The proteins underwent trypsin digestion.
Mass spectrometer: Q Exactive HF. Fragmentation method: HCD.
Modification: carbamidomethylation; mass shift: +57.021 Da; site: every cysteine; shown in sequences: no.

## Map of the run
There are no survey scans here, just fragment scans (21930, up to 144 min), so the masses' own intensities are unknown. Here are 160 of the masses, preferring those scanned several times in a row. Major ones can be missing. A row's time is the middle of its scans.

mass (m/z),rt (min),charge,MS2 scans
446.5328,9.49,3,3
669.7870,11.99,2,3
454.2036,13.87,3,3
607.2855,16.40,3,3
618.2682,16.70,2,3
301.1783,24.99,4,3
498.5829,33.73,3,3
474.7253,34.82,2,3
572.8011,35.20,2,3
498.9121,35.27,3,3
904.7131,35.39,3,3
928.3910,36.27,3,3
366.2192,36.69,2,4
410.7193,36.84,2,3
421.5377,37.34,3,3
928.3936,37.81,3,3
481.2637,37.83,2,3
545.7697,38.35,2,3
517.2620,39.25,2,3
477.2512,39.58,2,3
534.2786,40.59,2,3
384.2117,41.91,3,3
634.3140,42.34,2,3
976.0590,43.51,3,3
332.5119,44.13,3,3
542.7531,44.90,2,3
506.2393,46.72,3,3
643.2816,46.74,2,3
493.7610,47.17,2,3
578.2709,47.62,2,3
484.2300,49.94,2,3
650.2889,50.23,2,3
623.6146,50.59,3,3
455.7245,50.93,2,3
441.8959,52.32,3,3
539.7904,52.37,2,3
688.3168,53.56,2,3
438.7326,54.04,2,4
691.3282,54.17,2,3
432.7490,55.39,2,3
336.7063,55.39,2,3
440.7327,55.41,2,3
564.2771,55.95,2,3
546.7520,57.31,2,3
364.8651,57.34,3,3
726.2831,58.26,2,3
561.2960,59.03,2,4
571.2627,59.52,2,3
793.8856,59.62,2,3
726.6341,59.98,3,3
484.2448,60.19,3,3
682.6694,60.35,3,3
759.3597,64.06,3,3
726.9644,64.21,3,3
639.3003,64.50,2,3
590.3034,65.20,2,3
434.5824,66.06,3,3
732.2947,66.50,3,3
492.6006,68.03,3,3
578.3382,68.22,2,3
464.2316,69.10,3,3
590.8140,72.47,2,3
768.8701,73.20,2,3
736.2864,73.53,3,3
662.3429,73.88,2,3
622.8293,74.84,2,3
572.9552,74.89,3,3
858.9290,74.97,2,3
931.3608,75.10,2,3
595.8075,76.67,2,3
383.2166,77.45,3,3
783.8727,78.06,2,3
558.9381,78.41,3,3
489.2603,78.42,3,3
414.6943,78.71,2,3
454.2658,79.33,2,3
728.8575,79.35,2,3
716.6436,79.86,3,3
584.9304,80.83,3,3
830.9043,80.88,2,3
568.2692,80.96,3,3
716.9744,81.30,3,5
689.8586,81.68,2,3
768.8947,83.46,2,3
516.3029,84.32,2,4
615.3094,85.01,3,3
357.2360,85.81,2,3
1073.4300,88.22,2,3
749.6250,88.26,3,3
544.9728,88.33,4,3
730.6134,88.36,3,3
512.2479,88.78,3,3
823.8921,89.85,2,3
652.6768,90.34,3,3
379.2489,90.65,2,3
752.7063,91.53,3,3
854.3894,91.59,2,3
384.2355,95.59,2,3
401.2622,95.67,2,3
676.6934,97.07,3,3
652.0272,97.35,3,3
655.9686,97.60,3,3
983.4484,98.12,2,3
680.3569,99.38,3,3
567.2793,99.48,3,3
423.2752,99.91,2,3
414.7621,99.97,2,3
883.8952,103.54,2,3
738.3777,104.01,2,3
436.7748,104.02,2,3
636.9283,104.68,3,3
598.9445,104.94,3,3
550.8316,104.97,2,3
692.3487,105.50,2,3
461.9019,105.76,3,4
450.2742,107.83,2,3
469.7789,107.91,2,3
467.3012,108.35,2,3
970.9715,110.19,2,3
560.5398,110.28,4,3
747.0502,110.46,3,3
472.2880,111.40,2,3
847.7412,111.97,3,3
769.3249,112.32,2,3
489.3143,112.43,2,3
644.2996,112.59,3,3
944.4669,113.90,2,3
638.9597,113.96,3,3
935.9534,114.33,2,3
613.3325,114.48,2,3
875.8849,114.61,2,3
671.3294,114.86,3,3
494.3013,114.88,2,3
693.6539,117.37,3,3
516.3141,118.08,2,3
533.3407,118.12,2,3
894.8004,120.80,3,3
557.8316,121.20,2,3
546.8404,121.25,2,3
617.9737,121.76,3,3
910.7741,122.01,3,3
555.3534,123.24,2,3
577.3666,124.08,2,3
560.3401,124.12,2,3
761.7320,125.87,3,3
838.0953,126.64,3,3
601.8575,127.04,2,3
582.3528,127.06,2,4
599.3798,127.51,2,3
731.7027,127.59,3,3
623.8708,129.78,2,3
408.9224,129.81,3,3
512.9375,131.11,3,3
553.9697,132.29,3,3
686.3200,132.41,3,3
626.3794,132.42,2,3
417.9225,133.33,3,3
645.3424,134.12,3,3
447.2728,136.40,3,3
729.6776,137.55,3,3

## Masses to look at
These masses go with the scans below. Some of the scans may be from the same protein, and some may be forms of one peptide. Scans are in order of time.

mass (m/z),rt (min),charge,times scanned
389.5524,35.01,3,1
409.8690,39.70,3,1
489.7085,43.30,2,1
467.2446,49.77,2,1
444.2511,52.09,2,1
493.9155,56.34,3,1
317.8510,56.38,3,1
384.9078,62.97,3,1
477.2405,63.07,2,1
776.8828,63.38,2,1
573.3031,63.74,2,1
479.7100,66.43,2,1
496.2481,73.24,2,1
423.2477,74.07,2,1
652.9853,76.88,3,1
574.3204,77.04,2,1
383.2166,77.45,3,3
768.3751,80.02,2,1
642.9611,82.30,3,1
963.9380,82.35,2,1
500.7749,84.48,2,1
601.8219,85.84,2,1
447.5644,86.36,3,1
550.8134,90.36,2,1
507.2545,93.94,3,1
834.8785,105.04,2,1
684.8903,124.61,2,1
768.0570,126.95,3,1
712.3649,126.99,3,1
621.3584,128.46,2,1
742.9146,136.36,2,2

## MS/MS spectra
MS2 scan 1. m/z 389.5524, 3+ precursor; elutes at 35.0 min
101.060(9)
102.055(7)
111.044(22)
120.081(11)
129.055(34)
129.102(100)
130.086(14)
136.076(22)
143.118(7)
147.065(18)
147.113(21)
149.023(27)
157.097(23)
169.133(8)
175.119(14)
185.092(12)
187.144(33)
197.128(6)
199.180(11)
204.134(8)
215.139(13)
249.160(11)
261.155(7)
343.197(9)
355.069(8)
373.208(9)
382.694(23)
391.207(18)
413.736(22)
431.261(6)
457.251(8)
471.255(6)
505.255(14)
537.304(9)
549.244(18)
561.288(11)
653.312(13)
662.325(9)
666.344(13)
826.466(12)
Sequences that fit: {"GVPSPVKEPEK": 0.99}
Annotation: imm E at 102.055, a2 at 129.102, y1-NH3 at 130.086, y1 at 147.113, b2 at 157.097, y3 at 373.208, y7^2 at 413.736, y8^2 at 457.251, b6 at 537.304, y7 at 826.466

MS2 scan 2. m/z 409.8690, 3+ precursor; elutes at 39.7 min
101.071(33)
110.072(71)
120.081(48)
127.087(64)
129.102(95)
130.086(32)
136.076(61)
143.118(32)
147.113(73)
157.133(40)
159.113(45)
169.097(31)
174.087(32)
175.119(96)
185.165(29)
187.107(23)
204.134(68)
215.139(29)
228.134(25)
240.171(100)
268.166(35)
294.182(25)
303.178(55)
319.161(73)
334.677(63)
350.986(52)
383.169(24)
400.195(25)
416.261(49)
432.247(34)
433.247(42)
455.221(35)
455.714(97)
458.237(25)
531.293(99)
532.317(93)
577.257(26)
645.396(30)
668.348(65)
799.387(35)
Sequences that fit: {"NSVQMHDLAGR": 0.99}
Annotation: imm Q at 101.071, imm H at 110.072, a2 at 174.087, y1 at 175.119, y3 at 303.178, y6^2 at 334.677, y7^2 at 400.195, y4 at 416.261, y8-H2O^2 at 455.221, y8-NH3^2 at 455.714, y5 at 531.293, y6 at 668.348, y7 at 799.387

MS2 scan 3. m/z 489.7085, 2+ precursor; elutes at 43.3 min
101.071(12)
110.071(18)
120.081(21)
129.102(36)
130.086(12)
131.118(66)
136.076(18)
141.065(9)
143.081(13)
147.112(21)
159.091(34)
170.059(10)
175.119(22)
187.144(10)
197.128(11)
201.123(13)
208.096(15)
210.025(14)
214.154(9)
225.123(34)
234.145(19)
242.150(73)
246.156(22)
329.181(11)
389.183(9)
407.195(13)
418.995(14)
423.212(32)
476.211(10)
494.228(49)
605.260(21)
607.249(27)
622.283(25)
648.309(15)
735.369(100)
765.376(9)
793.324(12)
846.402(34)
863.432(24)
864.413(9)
Sequences that fit: {"GGAWMDDAR": 0.90}
Annotation: imm W at 159.091, y1 at 175.119, y2 at 246.156, y4 at 476.211, y5 at 607.249, y6 at 793.324

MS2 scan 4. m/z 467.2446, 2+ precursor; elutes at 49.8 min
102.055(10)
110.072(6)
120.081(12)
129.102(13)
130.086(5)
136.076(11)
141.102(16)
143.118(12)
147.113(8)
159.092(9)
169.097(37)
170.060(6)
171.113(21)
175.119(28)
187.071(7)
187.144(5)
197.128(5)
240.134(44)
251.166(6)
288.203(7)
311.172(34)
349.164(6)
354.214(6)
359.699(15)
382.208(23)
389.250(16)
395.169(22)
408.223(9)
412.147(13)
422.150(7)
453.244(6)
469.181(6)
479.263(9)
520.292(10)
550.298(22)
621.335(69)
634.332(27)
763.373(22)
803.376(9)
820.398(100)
Sequences that fit: {"IGENMTIR": 0.99}
Annotation: imm E at 102.055, a2 at 143.118, b2 at 171.113, y1 at 175.119, y2 at 288.203, y3 at 389.250, y4 at 520.292, y5 at 634.332, y6 at 763.373, y7-NH3 at 803.376, y7 at 820.398

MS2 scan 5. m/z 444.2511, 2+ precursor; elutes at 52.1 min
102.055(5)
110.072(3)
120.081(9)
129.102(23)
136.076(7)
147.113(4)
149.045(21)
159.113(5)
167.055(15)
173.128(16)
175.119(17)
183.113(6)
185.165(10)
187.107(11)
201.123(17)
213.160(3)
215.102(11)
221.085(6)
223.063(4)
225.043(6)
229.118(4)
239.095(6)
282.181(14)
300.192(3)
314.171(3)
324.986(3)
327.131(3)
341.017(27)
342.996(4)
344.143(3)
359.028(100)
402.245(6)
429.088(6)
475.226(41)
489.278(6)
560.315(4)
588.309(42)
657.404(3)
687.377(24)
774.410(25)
Sequences that fit: {"LSVLGNER": 0.99}
Annotation: imm E at 102.055, a2 at 173.128, y1 at 175.119, b2-H2O at 183.113, b2 at 201.123, b3-H2O at 282.181, b3 at 300.192, y4 at 475.226, y5 at 588.309, y6 at 687.377, y7 at 774.410

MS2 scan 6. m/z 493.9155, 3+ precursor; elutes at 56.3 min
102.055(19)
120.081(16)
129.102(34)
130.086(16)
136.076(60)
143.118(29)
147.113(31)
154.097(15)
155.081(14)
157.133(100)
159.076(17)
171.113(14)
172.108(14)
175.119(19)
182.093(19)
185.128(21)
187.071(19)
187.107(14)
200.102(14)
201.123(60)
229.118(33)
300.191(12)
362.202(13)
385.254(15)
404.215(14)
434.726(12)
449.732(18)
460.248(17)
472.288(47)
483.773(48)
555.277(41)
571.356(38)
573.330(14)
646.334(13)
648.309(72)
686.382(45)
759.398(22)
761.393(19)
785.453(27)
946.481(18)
Sequences that fit: {"ALGEYGDKLEAGEK": 0.90}
Annotation: imm E at 102.055, y1-H2O at 129.102, y1-NH3 at 130.086, imm Y at 136.076, y1 at 147.113, a2 at 157.133, b2 at 185.128, y4 at 404.215, y10^2 at 555.277, y6 at 646.334, y12^2 at 648.309, y9 at 946.481

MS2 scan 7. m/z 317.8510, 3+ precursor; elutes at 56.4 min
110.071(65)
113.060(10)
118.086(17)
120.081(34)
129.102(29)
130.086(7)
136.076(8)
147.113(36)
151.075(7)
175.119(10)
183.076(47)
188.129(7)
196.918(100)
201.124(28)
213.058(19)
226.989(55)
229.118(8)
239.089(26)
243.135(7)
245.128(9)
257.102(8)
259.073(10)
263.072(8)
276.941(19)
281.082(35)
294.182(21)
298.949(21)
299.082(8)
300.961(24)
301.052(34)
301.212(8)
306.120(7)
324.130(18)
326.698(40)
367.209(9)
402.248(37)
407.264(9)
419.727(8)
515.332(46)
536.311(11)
Sequences that fit: {"IDAHLLNR": 0.99}
Annotation: imm H at 110.071, y1 at 175.119, a2 at 201.124, b2 at 229.118, int. DAH at 324.130, y5^2 at 326.698, y3 at 402.248, y7^2 at 419.727, y4 at 515.332

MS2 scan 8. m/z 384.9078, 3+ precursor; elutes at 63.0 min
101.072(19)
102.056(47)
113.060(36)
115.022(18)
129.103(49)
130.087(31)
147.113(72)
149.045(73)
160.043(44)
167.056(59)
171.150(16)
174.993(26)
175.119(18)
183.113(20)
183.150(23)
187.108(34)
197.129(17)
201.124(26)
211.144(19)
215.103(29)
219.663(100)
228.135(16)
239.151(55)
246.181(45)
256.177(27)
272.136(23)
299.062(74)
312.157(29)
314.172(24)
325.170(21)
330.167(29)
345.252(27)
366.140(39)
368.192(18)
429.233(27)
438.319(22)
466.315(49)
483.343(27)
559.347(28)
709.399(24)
Sequences that fit: {"VRPLQDVVVK": 0.99}
Annotation: imm Q at 101.072, y1-H2O at 129.103, y1-NH3 at 130.087, y1 at 147.113, b2-NH3 at 239.151, y2 at 246.181, b2 at 256.177, int. DVV at 314.172, y3 at 345.252, a4 at 438.319, b4 at 466.315, y5 at 559.347, b6 at 709.399

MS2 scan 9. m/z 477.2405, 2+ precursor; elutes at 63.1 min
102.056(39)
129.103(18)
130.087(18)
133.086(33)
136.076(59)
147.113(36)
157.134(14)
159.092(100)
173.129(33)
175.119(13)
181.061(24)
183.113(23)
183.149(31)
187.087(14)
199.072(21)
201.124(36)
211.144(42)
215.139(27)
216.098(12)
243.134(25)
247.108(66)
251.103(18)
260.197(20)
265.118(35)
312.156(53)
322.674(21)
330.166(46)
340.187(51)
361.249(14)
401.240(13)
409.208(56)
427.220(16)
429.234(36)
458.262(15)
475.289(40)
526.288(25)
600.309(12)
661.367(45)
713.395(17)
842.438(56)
Sequences that fit: {"EYWNTIK": 0.99}
Annotation: a1 at 102.056, y1-H2O at 129.103, y1-NH3 at 130.087, imm Y at 136.076, y1 at 147.113, imm W at 159.092, y2 at 260.197, a2 at 265.118, y5-NH3^2 at 322.674, y3 at 361.249, y4-NH3 at 458.262, y4 at 475.289, y5 at 661.367

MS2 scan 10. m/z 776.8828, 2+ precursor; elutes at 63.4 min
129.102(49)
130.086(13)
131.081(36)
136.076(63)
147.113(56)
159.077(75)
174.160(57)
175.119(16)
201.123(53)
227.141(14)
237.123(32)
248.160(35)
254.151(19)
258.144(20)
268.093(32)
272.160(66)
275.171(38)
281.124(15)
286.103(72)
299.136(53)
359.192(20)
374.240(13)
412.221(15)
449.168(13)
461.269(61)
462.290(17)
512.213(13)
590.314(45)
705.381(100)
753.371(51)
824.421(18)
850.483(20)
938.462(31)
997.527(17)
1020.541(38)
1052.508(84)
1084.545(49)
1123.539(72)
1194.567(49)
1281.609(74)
Sequences that fit: unidentified

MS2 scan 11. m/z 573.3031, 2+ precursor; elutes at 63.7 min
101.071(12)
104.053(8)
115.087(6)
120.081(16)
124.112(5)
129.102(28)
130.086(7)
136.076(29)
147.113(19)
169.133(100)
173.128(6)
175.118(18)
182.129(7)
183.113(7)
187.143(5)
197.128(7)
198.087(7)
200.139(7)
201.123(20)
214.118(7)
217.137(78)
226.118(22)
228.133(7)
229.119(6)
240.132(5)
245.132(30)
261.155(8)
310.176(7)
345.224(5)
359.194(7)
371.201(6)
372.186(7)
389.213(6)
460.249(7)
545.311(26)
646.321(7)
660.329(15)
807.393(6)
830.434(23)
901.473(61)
Sequences that fit: {"LMAGLDGVQNK": 0.99}
Annotation: imm Q at 101.071, imm M at 104.053, y1-H2O at 129.102, y1-NH3 at 130.086, y1 at 147.113, int. VQ-CO at 200.139, int. LD-CO at 201.123, a2 at 217.137, int. VQ at 228.133, int. LD at 229.119, b2 at 245.132, y2 at 261.155, y3-H2O at 371.201, y3-NH3 at 372.186, y3 at 389.213, y6 at 660.329, y8 at 830.434, y9 at 901.473

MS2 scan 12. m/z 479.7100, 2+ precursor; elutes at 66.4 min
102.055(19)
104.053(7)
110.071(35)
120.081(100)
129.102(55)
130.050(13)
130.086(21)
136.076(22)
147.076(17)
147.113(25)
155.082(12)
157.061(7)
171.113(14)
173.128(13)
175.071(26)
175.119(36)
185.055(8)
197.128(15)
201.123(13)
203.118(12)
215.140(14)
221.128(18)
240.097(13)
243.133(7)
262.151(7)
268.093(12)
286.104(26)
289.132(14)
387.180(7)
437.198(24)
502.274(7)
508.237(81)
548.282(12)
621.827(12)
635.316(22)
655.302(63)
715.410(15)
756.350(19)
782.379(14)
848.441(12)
Sequences that fit: {"DSTFAMMR": 0.99}
Annotation: imm M at 104.053, imm F at 120.081, a2 at 175.071, y1 at 175.119, b2-H2O at 185.055, b3-H2O at 286.104, y2-NH3 at 289.132, y3 at 437.198, y4 at 508.237, y5 at 655.302, y6 at 756.350

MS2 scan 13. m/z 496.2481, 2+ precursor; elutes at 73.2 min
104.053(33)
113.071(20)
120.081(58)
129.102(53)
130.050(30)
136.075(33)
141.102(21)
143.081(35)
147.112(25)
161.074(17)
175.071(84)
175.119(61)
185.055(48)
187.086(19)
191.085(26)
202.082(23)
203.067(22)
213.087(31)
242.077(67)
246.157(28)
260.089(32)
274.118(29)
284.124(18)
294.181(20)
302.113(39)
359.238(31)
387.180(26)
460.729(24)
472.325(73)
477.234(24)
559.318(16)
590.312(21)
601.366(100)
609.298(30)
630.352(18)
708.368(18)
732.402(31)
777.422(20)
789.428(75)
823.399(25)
Sequences that fit: {"DSGMELLAR": 0.99}
Annotation: imm M at 104.053, a2 at 175.071, y1 at 175.119, b2-H2O at 185.055, b2 at 203.067, b3-H2O at 242.077, y2 at 246.157, b3 at 260.089, y3 at 359.238, y4 at 472.325, y5 at 601.366, y6 at 732.402, y7 at 789.428

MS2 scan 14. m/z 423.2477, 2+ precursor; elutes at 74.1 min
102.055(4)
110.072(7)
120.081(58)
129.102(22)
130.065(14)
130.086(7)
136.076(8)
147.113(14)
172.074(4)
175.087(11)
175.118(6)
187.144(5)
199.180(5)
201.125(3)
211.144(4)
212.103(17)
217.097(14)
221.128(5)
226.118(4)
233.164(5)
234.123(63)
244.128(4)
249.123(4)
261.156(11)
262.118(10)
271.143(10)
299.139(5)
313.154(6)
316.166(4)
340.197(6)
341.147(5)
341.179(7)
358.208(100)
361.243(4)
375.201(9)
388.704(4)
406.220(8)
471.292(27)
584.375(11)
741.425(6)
Sequences that fit: {"NFLIPNK": 0.99}
Annotation: imm F at 120.081, y1-H2O at 129.102, y1-NH3 at 130.086, y1 at 147.113, int. IP at 211.144, int. PN at 212.103, a2 at 234.123, y2-NH3 at 244.128, y2 at 261.156, b2 at 262.118, y3-H2O at 340.197, y3-NH3 at 341.179, y3 at 358.208, b3 at 375.201, y4 at 471.292, y5 at 584.375

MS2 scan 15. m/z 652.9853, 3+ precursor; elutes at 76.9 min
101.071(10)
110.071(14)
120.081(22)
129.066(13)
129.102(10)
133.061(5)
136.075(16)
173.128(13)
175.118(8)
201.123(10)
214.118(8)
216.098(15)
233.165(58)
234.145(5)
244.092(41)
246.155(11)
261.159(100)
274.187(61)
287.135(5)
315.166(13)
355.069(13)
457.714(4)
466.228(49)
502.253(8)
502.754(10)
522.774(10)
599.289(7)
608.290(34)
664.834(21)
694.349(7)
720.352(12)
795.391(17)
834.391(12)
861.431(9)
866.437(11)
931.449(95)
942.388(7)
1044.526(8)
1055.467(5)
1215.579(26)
Sequences that fit: {"AGDATNVIPDHATAYADVR": 0.99}
Annotation: a2 at 101.071, imm H at 110.071, b2 at 129.066, imm Y at 136.075, y1 at 175.118, a3 at 216.098, b3 at 244.092, y2 at 274.187, int. ATN at 287.135, int. TNV at 315.166, y9^2 at 502.253, y9^2+i at 502.754, y11-H2O^2 at 599.289, y11^2 at 608.290, y12^2 at 664.834, y6 at 694.349, y7 at 795.391, y8 at 866.437, y11 at 1215.579

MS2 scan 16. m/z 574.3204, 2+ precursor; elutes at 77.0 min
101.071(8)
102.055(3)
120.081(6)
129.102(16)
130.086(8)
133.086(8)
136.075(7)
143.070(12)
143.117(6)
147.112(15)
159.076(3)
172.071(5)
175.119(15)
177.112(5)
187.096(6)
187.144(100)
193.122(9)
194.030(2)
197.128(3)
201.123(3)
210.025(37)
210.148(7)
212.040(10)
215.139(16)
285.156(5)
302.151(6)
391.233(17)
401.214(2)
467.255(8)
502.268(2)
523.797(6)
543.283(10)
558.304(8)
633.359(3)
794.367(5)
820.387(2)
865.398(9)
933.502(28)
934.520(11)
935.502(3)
Sequences that fit: {"TIGDKLEPFK": 0.99}
Annotation: imm E at 102.055, imm F at 120.081, y1-H2O at 129.102, y1-NH3 at 130.086, y1 at 147.112, a2 at 187.144, b2-H2O at 197.128, b2 at 215.139, y3 at 391.233, y8^2 at 467.255, y4-H2O at 502.268, y9^2 at 523.797, y5 at 633.359, y8 at 933.502

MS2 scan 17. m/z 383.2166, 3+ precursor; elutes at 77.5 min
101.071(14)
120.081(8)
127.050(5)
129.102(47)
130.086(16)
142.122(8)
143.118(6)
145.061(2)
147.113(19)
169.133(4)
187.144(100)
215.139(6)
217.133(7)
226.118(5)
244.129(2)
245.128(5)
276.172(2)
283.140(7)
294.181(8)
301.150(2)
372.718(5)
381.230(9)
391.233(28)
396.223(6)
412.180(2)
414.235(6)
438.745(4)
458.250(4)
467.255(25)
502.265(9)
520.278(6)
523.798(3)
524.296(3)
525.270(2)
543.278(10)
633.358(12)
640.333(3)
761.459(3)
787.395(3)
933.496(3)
Same neutral mass as scan 16, in a different charge state and at about the same time. Shared peaks include scan 16's b2, y1, y3, y5, y8, y8^2 and y9^2.
Sequences that fit: {"TIGDKLEPFK": 0.99}
Annotation: imm F at 120.081, y1-H2O at 129.102, y1-NH3 at 130.086, y1 at 147.113, a2 at 187.144, b2 at 215.139, int. PF-CO at 217.133, int. DK at 244.129, int. PF at 245.128, y2-H2O at 276.172, y2 at 294.181, int. GDK at 301.150, y6-NH3^2 at 372.718, y6^2 at 381.230, y3 at 391.233, int. IGDK at 414.235, y7^2 at 438.745, y8-H2O^2 at 458.250, y8^2 at 467.255, y4-H2O at 502.265, y4 at 520.278, y9^2 at 523.798, y9^2+i at 524.296, y5 at 633.358, y6 at 761.459, y8 at 933.496

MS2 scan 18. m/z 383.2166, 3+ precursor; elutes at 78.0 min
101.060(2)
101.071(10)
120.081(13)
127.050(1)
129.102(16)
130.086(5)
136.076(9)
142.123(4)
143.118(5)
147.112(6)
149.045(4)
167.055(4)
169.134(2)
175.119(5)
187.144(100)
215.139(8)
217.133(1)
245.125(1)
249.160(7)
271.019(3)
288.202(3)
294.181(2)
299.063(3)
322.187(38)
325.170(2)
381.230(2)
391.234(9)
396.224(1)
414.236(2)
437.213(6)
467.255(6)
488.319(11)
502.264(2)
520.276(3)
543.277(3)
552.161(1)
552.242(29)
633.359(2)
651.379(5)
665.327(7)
Same precursor as scan 17. Recurring here: that scan's b2, y1, y2, y3, y4, y5, y6^2 and y8^2.
Sequences that fit: {"TIGDKLEPFK": 0.99}
Annotation: imm F at 120.081, y1-H2O at 129.102, y1-NH3 at 130.086, y1 at 147.112, a2 at 187.144, b2 at 215.139, y2 at 294.181, y6^2 at 381.230, y3 at 391.234, int. IGDK at 414.236, y8^2 at 467.255, y4-H2O at 502.264, y4 at 520.276, y5 at 633.359

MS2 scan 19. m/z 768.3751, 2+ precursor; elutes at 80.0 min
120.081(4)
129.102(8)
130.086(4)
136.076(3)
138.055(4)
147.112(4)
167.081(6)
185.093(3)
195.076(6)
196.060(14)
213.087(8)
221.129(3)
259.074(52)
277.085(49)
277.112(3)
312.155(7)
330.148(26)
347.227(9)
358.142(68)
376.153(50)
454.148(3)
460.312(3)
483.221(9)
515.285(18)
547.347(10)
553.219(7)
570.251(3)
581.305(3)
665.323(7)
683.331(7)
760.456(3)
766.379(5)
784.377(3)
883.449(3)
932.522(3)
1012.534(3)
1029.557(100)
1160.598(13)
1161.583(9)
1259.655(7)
Sequences that fit: {"EM[Oxidation]VMPGDNVSITVK": 0.99}
Annotation: y1-H2O at 129.102, y1-NH3 at 130.086, y1 at 147.112, b2-CH4SO at 213.087, b2-H2O at 259.074, b2 at 277.085, b3-CH4SO at 312.155, y3 at 347.227, b3-H2O at 358.142, b3 at 376.153, y4 at 460.312, int. PGDNV at 483.221, y10^2 at 515.285, y5 at 547.347, int. PGDNVS at 570.251, y7 at 760.456, y10-NH3 at 1012.534, y10 at 1029.557, y11 at 1160.598, y12 at 1259.655

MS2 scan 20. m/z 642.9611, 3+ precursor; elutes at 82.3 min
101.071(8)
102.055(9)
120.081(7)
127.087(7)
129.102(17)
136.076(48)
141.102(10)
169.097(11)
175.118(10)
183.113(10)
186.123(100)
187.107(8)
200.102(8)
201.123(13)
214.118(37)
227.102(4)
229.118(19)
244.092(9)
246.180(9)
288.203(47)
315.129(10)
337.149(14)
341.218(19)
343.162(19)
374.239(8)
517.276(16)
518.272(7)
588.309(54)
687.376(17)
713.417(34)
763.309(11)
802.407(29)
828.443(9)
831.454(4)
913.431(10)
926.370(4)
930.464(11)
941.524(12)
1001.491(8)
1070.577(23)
Sequences that fit: {"LDSSSSGEYAQDVANDIR": 0.99}
Annotation: imm Q at 101.071, imm E at 102.055, imm Y at 136.076, y1 at 175.118, int. AQ at 200.102, a2 at 201.123, b2 at 229.118, int. QD at 244.092, y2 at 288.203, int. AQD at 315.129, int. QDV at 343.162, y4 at 517.276, y5 at 588.309, y6 at 687.376, b8 at 763.309, y7 at 802.407, y8-NH3 at 913.431, b9 at 926.370, y8 at 930.464, y9 at 1001.491

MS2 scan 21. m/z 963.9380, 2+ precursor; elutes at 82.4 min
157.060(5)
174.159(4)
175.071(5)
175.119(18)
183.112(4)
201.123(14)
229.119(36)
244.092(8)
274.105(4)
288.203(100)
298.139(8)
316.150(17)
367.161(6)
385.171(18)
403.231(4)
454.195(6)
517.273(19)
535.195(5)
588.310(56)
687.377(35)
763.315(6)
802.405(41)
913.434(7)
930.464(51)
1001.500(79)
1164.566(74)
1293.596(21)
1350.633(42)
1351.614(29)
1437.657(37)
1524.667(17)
The same neutral mass as scan 20, at another charge and at about the same time. The peaks in common include that scan's y1, y2, y4, y5, y6, y7, y8 and y9.
Sequences that fit: {"LDSSSSGEYAQDVANDIR": 0.99}
Annotation: int. SS-H2O at 157.060, int. SS at 175.071, y1 at 175.119, a2 at 201.123, b2 at 229.119, int. QD at 244.092, int. SGE at 274.105, y2 at 288.203, b3-H2O at 298.139, b3 at 316.150, b4-H2O at 385.171, y3 at 403.231, y4 at 517.273, y5 at 588.310, y6 at 687.377, b8 at 763.315, y7 at 802.405, y8-NH3 at 913.434, y8 at 930.464, y9 at 1001.500, y10 at 1164.566, y11 at 1293.596, y12 at 1350.633, y13 at 1437.657

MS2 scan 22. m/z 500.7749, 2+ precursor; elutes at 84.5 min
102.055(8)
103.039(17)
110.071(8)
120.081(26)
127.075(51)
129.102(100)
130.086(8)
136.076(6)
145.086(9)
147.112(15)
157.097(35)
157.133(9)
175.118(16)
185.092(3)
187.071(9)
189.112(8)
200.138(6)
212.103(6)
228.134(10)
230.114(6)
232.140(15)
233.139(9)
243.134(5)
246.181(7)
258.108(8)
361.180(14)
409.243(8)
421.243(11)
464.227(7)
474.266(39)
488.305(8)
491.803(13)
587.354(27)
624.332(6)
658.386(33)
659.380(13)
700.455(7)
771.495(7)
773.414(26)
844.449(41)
Sequences that fit: {"GVADAILEGR": 0.99}
Annotation: imm E at 102.055, a2 at 129.102, b2 at 157.097, y1 at 175.118, int. AD at 187.071, a3 at 200.138, b3 at 228.134, y2 at 232.140, int. LE at 243.134, int. ADA at 258.108, y3 at 361.180, y4 at 474.266, y5 at 587.354, y6 at 658.386, y7 at 773.414, y8 at 844.449

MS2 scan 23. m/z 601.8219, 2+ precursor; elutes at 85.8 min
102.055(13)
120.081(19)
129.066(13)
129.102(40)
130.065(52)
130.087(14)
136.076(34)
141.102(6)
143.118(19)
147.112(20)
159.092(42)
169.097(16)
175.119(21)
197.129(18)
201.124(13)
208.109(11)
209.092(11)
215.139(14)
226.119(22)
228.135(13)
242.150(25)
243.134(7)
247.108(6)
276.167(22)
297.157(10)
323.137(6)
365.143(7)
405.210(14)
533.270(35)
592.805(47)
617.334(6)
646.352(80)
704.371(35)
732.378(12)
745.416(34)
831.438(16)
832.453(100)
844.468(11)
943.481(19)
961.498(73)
Sequences that fit: {"AGIESVLQETR": 0.99}
Annotation: imm E at 102.055, b2 at 129.066, y1 at 175.119, int. IE-CO at 215.139, b3 at 242.150, int. IE at 243.134, y2 at 276.167, y3 at 405.210, y4 at 533.270, y5 at 646.352, y6 at 745.416, y7 at 832.453, y8-H2O at 943.481, y8 at 961.498

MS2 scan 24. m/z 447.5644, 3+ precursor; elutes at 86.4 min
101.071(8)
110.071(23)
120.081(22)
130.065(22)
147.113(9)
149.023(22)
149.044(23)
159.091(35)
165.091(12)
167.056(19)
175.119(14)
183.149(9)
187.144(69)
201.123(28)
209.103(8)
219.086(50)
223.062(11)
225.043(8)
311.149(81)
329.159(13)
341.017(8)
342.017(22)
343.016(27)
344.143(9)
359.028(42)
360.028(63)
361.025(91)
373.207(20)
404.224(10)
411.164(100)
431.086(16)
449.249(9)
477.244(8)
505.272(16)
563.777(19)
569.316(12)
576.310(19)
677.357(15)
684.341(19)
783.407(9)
Sequences that fit: {"TIDDLVDHTVGR": 0.90}
Annotation: imm H at 110.071, y1 at 175.119, a2 at 187.144, y10^2 at 563.777, y5 at 569.316, y6 at 684.341, y7 at 783.407

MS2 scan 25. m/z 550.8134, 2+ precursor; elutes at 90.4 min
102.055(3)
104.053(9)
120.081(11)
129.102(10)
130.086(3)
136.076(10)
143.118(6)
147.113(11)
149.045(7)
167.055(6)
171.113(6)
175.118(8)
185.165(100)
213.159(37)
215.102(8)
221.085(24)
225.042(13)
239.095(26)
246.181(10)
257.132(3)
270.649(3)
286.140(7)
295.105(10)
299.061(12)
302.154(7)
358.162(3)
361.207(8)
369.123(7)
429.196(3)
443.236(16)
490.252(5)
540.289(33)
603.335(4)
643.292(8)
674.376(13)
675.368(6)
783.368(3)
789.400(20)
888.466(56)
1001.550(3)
Sequences that fit: {"VIVDALEDVK": 0.99}
Annotation: imm E at 102.055, y1-H2O at 129.102, y1-NH3 at 130.086, y1 at 147.113, a2 at 185.165, b2 at 213.159, int. VD at 215.102, y2 at 246.181, int. VDA at 286.140, int. LED at 358.162, y3 at 361.207, int. DALE at 429.196, y4 at 490.252, y5 at 603.335, y6 at 674.376, y7 at 789.400, y8 at 888.466, y9 at 1001.550

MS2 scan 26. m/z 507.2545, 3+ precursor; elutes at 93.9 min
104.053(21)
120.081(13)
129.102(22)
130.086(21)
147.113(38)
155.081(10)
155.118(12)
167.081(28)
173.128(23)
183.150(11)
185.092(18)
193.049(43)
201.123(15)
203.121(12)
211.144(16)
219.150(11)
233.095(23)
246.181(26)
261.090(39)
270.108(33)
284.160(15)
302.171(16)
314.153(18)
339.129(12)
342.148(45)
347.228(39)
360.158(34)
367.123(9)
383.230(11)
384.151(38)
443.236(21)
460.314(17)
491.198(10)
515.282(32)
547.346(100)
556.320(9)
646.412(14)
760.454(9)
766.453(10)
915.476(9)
Compared with scan 19, the neutral mass is about 15.99 Da lighter. Recurring here: scan 19's y1, y3, y4, y5, y7 and y10^2. Shifted by that mass: scan 19's b2 to 261.090, b3 to 360.158.
Sequences that fit: {"EMVMPGDNVSITVK": 0.99}
Annotation: imm M at 104.053, y1-H2O at 129.102, y1-NH3 at 130.086, y1 at 147.113, int. PG at 155.081, int. SI-CO at 173.128, int. SI at 201.123, a2 at 233.095, y2 at 246.181, b2 at 261.090, int. PGD at 270.108, int. SIT-H2O at 284.160, int. SIT at 302.171, b3-H2O at 342.148, y3 at 347.228, b3 at 360.158, int. PGDN at 384.151, y4 at 460.314, b4 at 491.198, y10^2 at 515.282, y5 at 547.346, y6 at 646.412, y7 at 760.454, y9-NH3 at 915.476

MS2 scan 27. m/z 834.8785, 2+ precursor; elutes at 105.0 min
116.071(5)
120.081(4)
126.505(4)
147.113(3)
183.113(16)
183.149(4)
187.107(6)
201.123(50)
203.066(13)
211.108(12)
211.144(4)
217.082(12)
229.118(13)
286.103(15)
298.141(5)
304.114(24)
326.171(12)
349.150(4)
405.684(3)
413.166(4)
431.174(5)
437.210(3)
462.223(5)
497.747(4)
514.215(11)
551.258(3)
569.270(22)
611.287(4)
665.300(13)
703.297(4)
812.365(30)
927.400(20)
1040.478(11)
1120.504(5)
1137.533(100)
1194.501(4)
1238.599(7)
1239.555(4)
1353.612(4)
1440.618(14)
Sequences that fit: {"DVTDTPLDFNNFRD": 0.99}
Annotation: imm F at 120.081, int. VT-H2O at 183.113, int. PL-CO at 183.149, a2 at 187.107, int. VT at 201.123, int. PL at 211.144, int. TD at 217.082, int. LD at 229.118, b3-H2O at 298.141, int. PLD at 326.171, b4-H2O at 413.166, b4 at 431.174, y3 at 437.210, b5-H2O at 514.215, y4 at 551.258, y9^2 at 569.270, y10-NH3^2 at 611.287, y5 at 665.300, y6 at 812.365, y7 at 927.400, y8 at 1040.478, y9-NH3 at 1120.504, y9 at 1137.533, y10 at 1238.599, y11 at 1353.612

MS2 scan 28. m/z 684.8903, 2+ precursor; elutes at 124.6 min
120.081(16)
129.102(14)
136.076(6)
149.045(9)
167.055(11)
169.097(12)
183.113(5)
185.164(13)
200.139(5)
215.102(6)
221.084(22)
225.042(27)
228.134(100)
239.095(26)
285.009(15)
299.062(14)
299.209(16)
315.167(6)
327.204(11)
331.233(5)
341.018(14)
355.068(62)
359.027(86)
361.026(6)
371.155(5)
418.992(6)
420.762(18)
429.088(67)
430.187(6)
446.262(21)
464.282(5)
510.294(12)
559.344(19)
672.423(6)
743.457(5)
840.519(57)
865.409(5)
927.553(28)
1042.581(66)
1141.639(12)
Sequences that fit: {"GGLVDSPALIDALK": 0.99}
Annotation: y1-H2O at 129.102, int. PA at 169.097, a3 at 200.139, int. VD at 215.102, b3 at 228.134, a4 at 299.209, b4 at 327.204, y3 at 331.233, int. DSPA at 371.155, y8^2 at 420.762, y4 at 446.262, y9^2 at 464.282, int. PALID at 510.294, y5 at 559.344, y6 at 672.423, y7 at 743.457, y8 at 840.519, y9 at 927.553, y10 at 1042.581, y11 at 1141.639

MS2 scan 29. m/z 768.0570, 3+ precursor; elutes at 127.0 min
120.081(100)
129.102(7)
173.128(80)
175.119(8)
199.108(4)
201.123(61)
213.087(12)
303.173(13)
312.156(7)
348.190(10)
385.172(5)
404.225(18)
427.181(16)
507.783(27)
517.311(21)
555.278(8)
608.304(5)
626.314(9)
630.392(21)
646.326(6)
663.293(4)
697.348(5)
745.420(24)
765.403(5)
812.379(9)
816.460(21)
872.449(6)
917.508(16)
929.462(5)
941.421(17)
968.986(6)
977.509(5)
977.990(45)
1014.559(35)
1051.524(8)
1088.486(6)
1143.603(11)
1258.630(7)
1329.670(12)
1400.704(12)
Sequences that fit: {"SLFPDVDKAADEPTADLLTQR": 0.99}
Annotation: imm F at 120.081, a2 at 173.128, y1 at 175.119, int. PT at 199.108, b2 at 201.123, int. PD at 213.087, int. PDV at 312.156, b3 at 348.190, int. PTAD at 385.172, y3 at 404.225, int. PDVD at 427.181, y9^2 at 507.783, y4 at 517.311, int. PDVDK at 555.278, int. PDVDKA at 626.314, y5 at 630.392, y6 at 745.420, y7 at 816.460, y8 at 917.508, y17^2 at 929.462, y18-H2O^2 at 968.986, y18^2 at 977.990, y9 at 1014.559, y19^2 at 1051.524, y10 at 1143.603, y11 at 1258.630, y12 at 1329.670, y13 at 1400.704

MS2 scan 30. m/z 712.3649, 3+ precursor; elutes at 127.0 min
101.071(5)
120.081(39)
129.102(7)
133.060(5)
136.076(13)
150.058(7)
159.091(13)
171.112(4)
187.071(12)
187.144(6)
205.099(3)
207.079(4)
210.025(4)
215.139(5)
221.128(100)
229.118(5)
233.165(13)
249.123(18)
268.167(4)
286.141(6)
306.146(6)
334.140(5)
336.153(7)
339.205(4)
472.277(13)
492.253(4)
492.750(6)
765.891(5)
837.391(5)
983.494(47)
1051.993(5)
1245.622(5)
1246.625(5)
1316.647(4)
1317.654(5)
Sequences that fit: {"TFGEVALTAYVPHNYPLDK": 0.90}
Annotation: imm F at 120.081, y1-H2O at 129.102, imm Y at 136.076, int. VA at 171.112, int. GE at 187.071, int. LT-CO at 187.144, int. FG at 205.099, int. LT at 215.139, a2 at 221.128, int. EV at 229.118, b2 at 249.123, int. GEV at 286.141, b3 at 306.146, int. FGE at 334.140, int. TAY at 336.153, y4 at 472.277, y8^2 at 492.253, y13^2 at 765.891, y8 at 983.494, y10 at 1245.622, y10+i at 1246.625, y11 at 1316.647, y11+i at 1317.654

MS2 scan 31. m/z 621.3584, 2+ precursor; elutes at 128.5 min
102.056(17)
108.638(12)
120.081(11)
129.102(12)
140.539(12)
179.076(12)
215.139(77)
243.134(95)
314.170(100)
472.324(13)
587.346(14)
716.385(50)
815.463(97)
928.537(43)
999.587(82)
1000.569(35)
Sequences that fit: {"LEALVEDLIAR": 0.99}
Annotation: imm E at 102.056, a2 at 215.139, b2 at 243.134, b3 at 314.170, y4 at 472.324, y5 at 587.346, y6 at 716.385, y7 at 815.463, y8 at 928.537, y9 at 999.587

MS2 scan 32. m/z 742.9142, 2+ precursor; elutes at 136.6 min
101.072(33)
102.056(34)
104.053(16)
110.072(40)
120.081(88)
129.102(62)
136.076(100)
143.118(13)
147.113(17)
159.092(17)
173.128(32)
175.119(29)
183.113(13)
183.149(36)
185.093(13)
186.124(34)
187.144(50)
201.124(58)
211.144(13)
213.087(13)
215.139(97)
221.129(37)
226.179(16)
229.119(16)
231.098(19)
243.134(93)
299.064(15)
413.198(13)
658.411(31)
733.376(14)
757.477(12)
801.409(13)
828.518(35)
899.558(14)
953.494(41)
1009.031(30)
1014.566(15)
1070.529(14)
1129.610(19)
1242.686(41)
Sequences that fit: {"IELDDAAVLAVIDK": 0.99}
Annotation: imm E at 102.056, y1-H2O at 129.102, y1 at 147.113, a2 at 215.139, b2 at 243.134, y6 at 658.411, y7 at 757.477, y8 at 828.518, y9 at 899.558, y10 at 1014.566, y11 at 1129.610, y12 at 1242.686

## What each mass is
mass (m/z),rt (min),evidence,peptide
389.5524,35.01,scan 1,GVPSPVKEPEK
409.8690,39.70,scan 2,NSVQMHDLAGR
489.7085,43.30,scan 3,GGAWMDDAR
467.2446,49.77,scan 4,IGENMTIR
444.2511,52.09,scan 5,LSVLGNER
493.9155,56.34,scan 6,ALGEYGDKLEAGEK
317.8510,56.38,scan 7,IDAHLLNR
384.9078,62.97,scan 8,VRPLQDVVVK
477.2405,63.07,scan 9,EYWNTIK
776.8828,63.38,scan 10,unassigned
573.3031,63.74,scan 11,LMAGLDGVQNK
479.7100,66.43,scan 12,DSTFAMMR
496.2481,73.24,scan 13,DSGMELLAR
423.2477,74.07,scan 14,NFLIPNK
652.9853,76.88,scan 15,AGDATNVIPDHATAYADVR
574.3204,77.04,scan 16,TIGDKLEPFK
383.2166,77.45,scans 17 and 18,TIGDKLEPFK
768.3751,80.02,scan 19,EM[Oxidation]VMPGDNVSITVK
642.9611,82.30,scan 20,LDSSSSGEYAQDVANDIR
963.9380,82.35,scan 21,LDSSSSGEYAQDVANDIR
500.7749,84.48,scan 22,GVADAILEGR
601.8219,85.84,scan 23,AGIESVLQETR
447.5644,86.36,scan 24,TIDDLVDHTVGR
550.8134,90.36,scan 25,VIVDALEDVK
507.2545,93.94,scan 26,EMVMPGDNVSITVK
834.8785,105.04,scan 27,DVTDTPLDFNNFRD
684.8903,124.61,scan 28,GGLVDSPALIDALK
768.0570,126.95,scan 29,SLFPDVDKAADEPTADLLTQR
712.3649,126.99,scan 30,TFGEVALTAYVPHNYPLDK
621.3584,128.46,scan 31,LEALVEDLIAR
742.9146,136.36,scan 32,IELDDAAVLAVIDK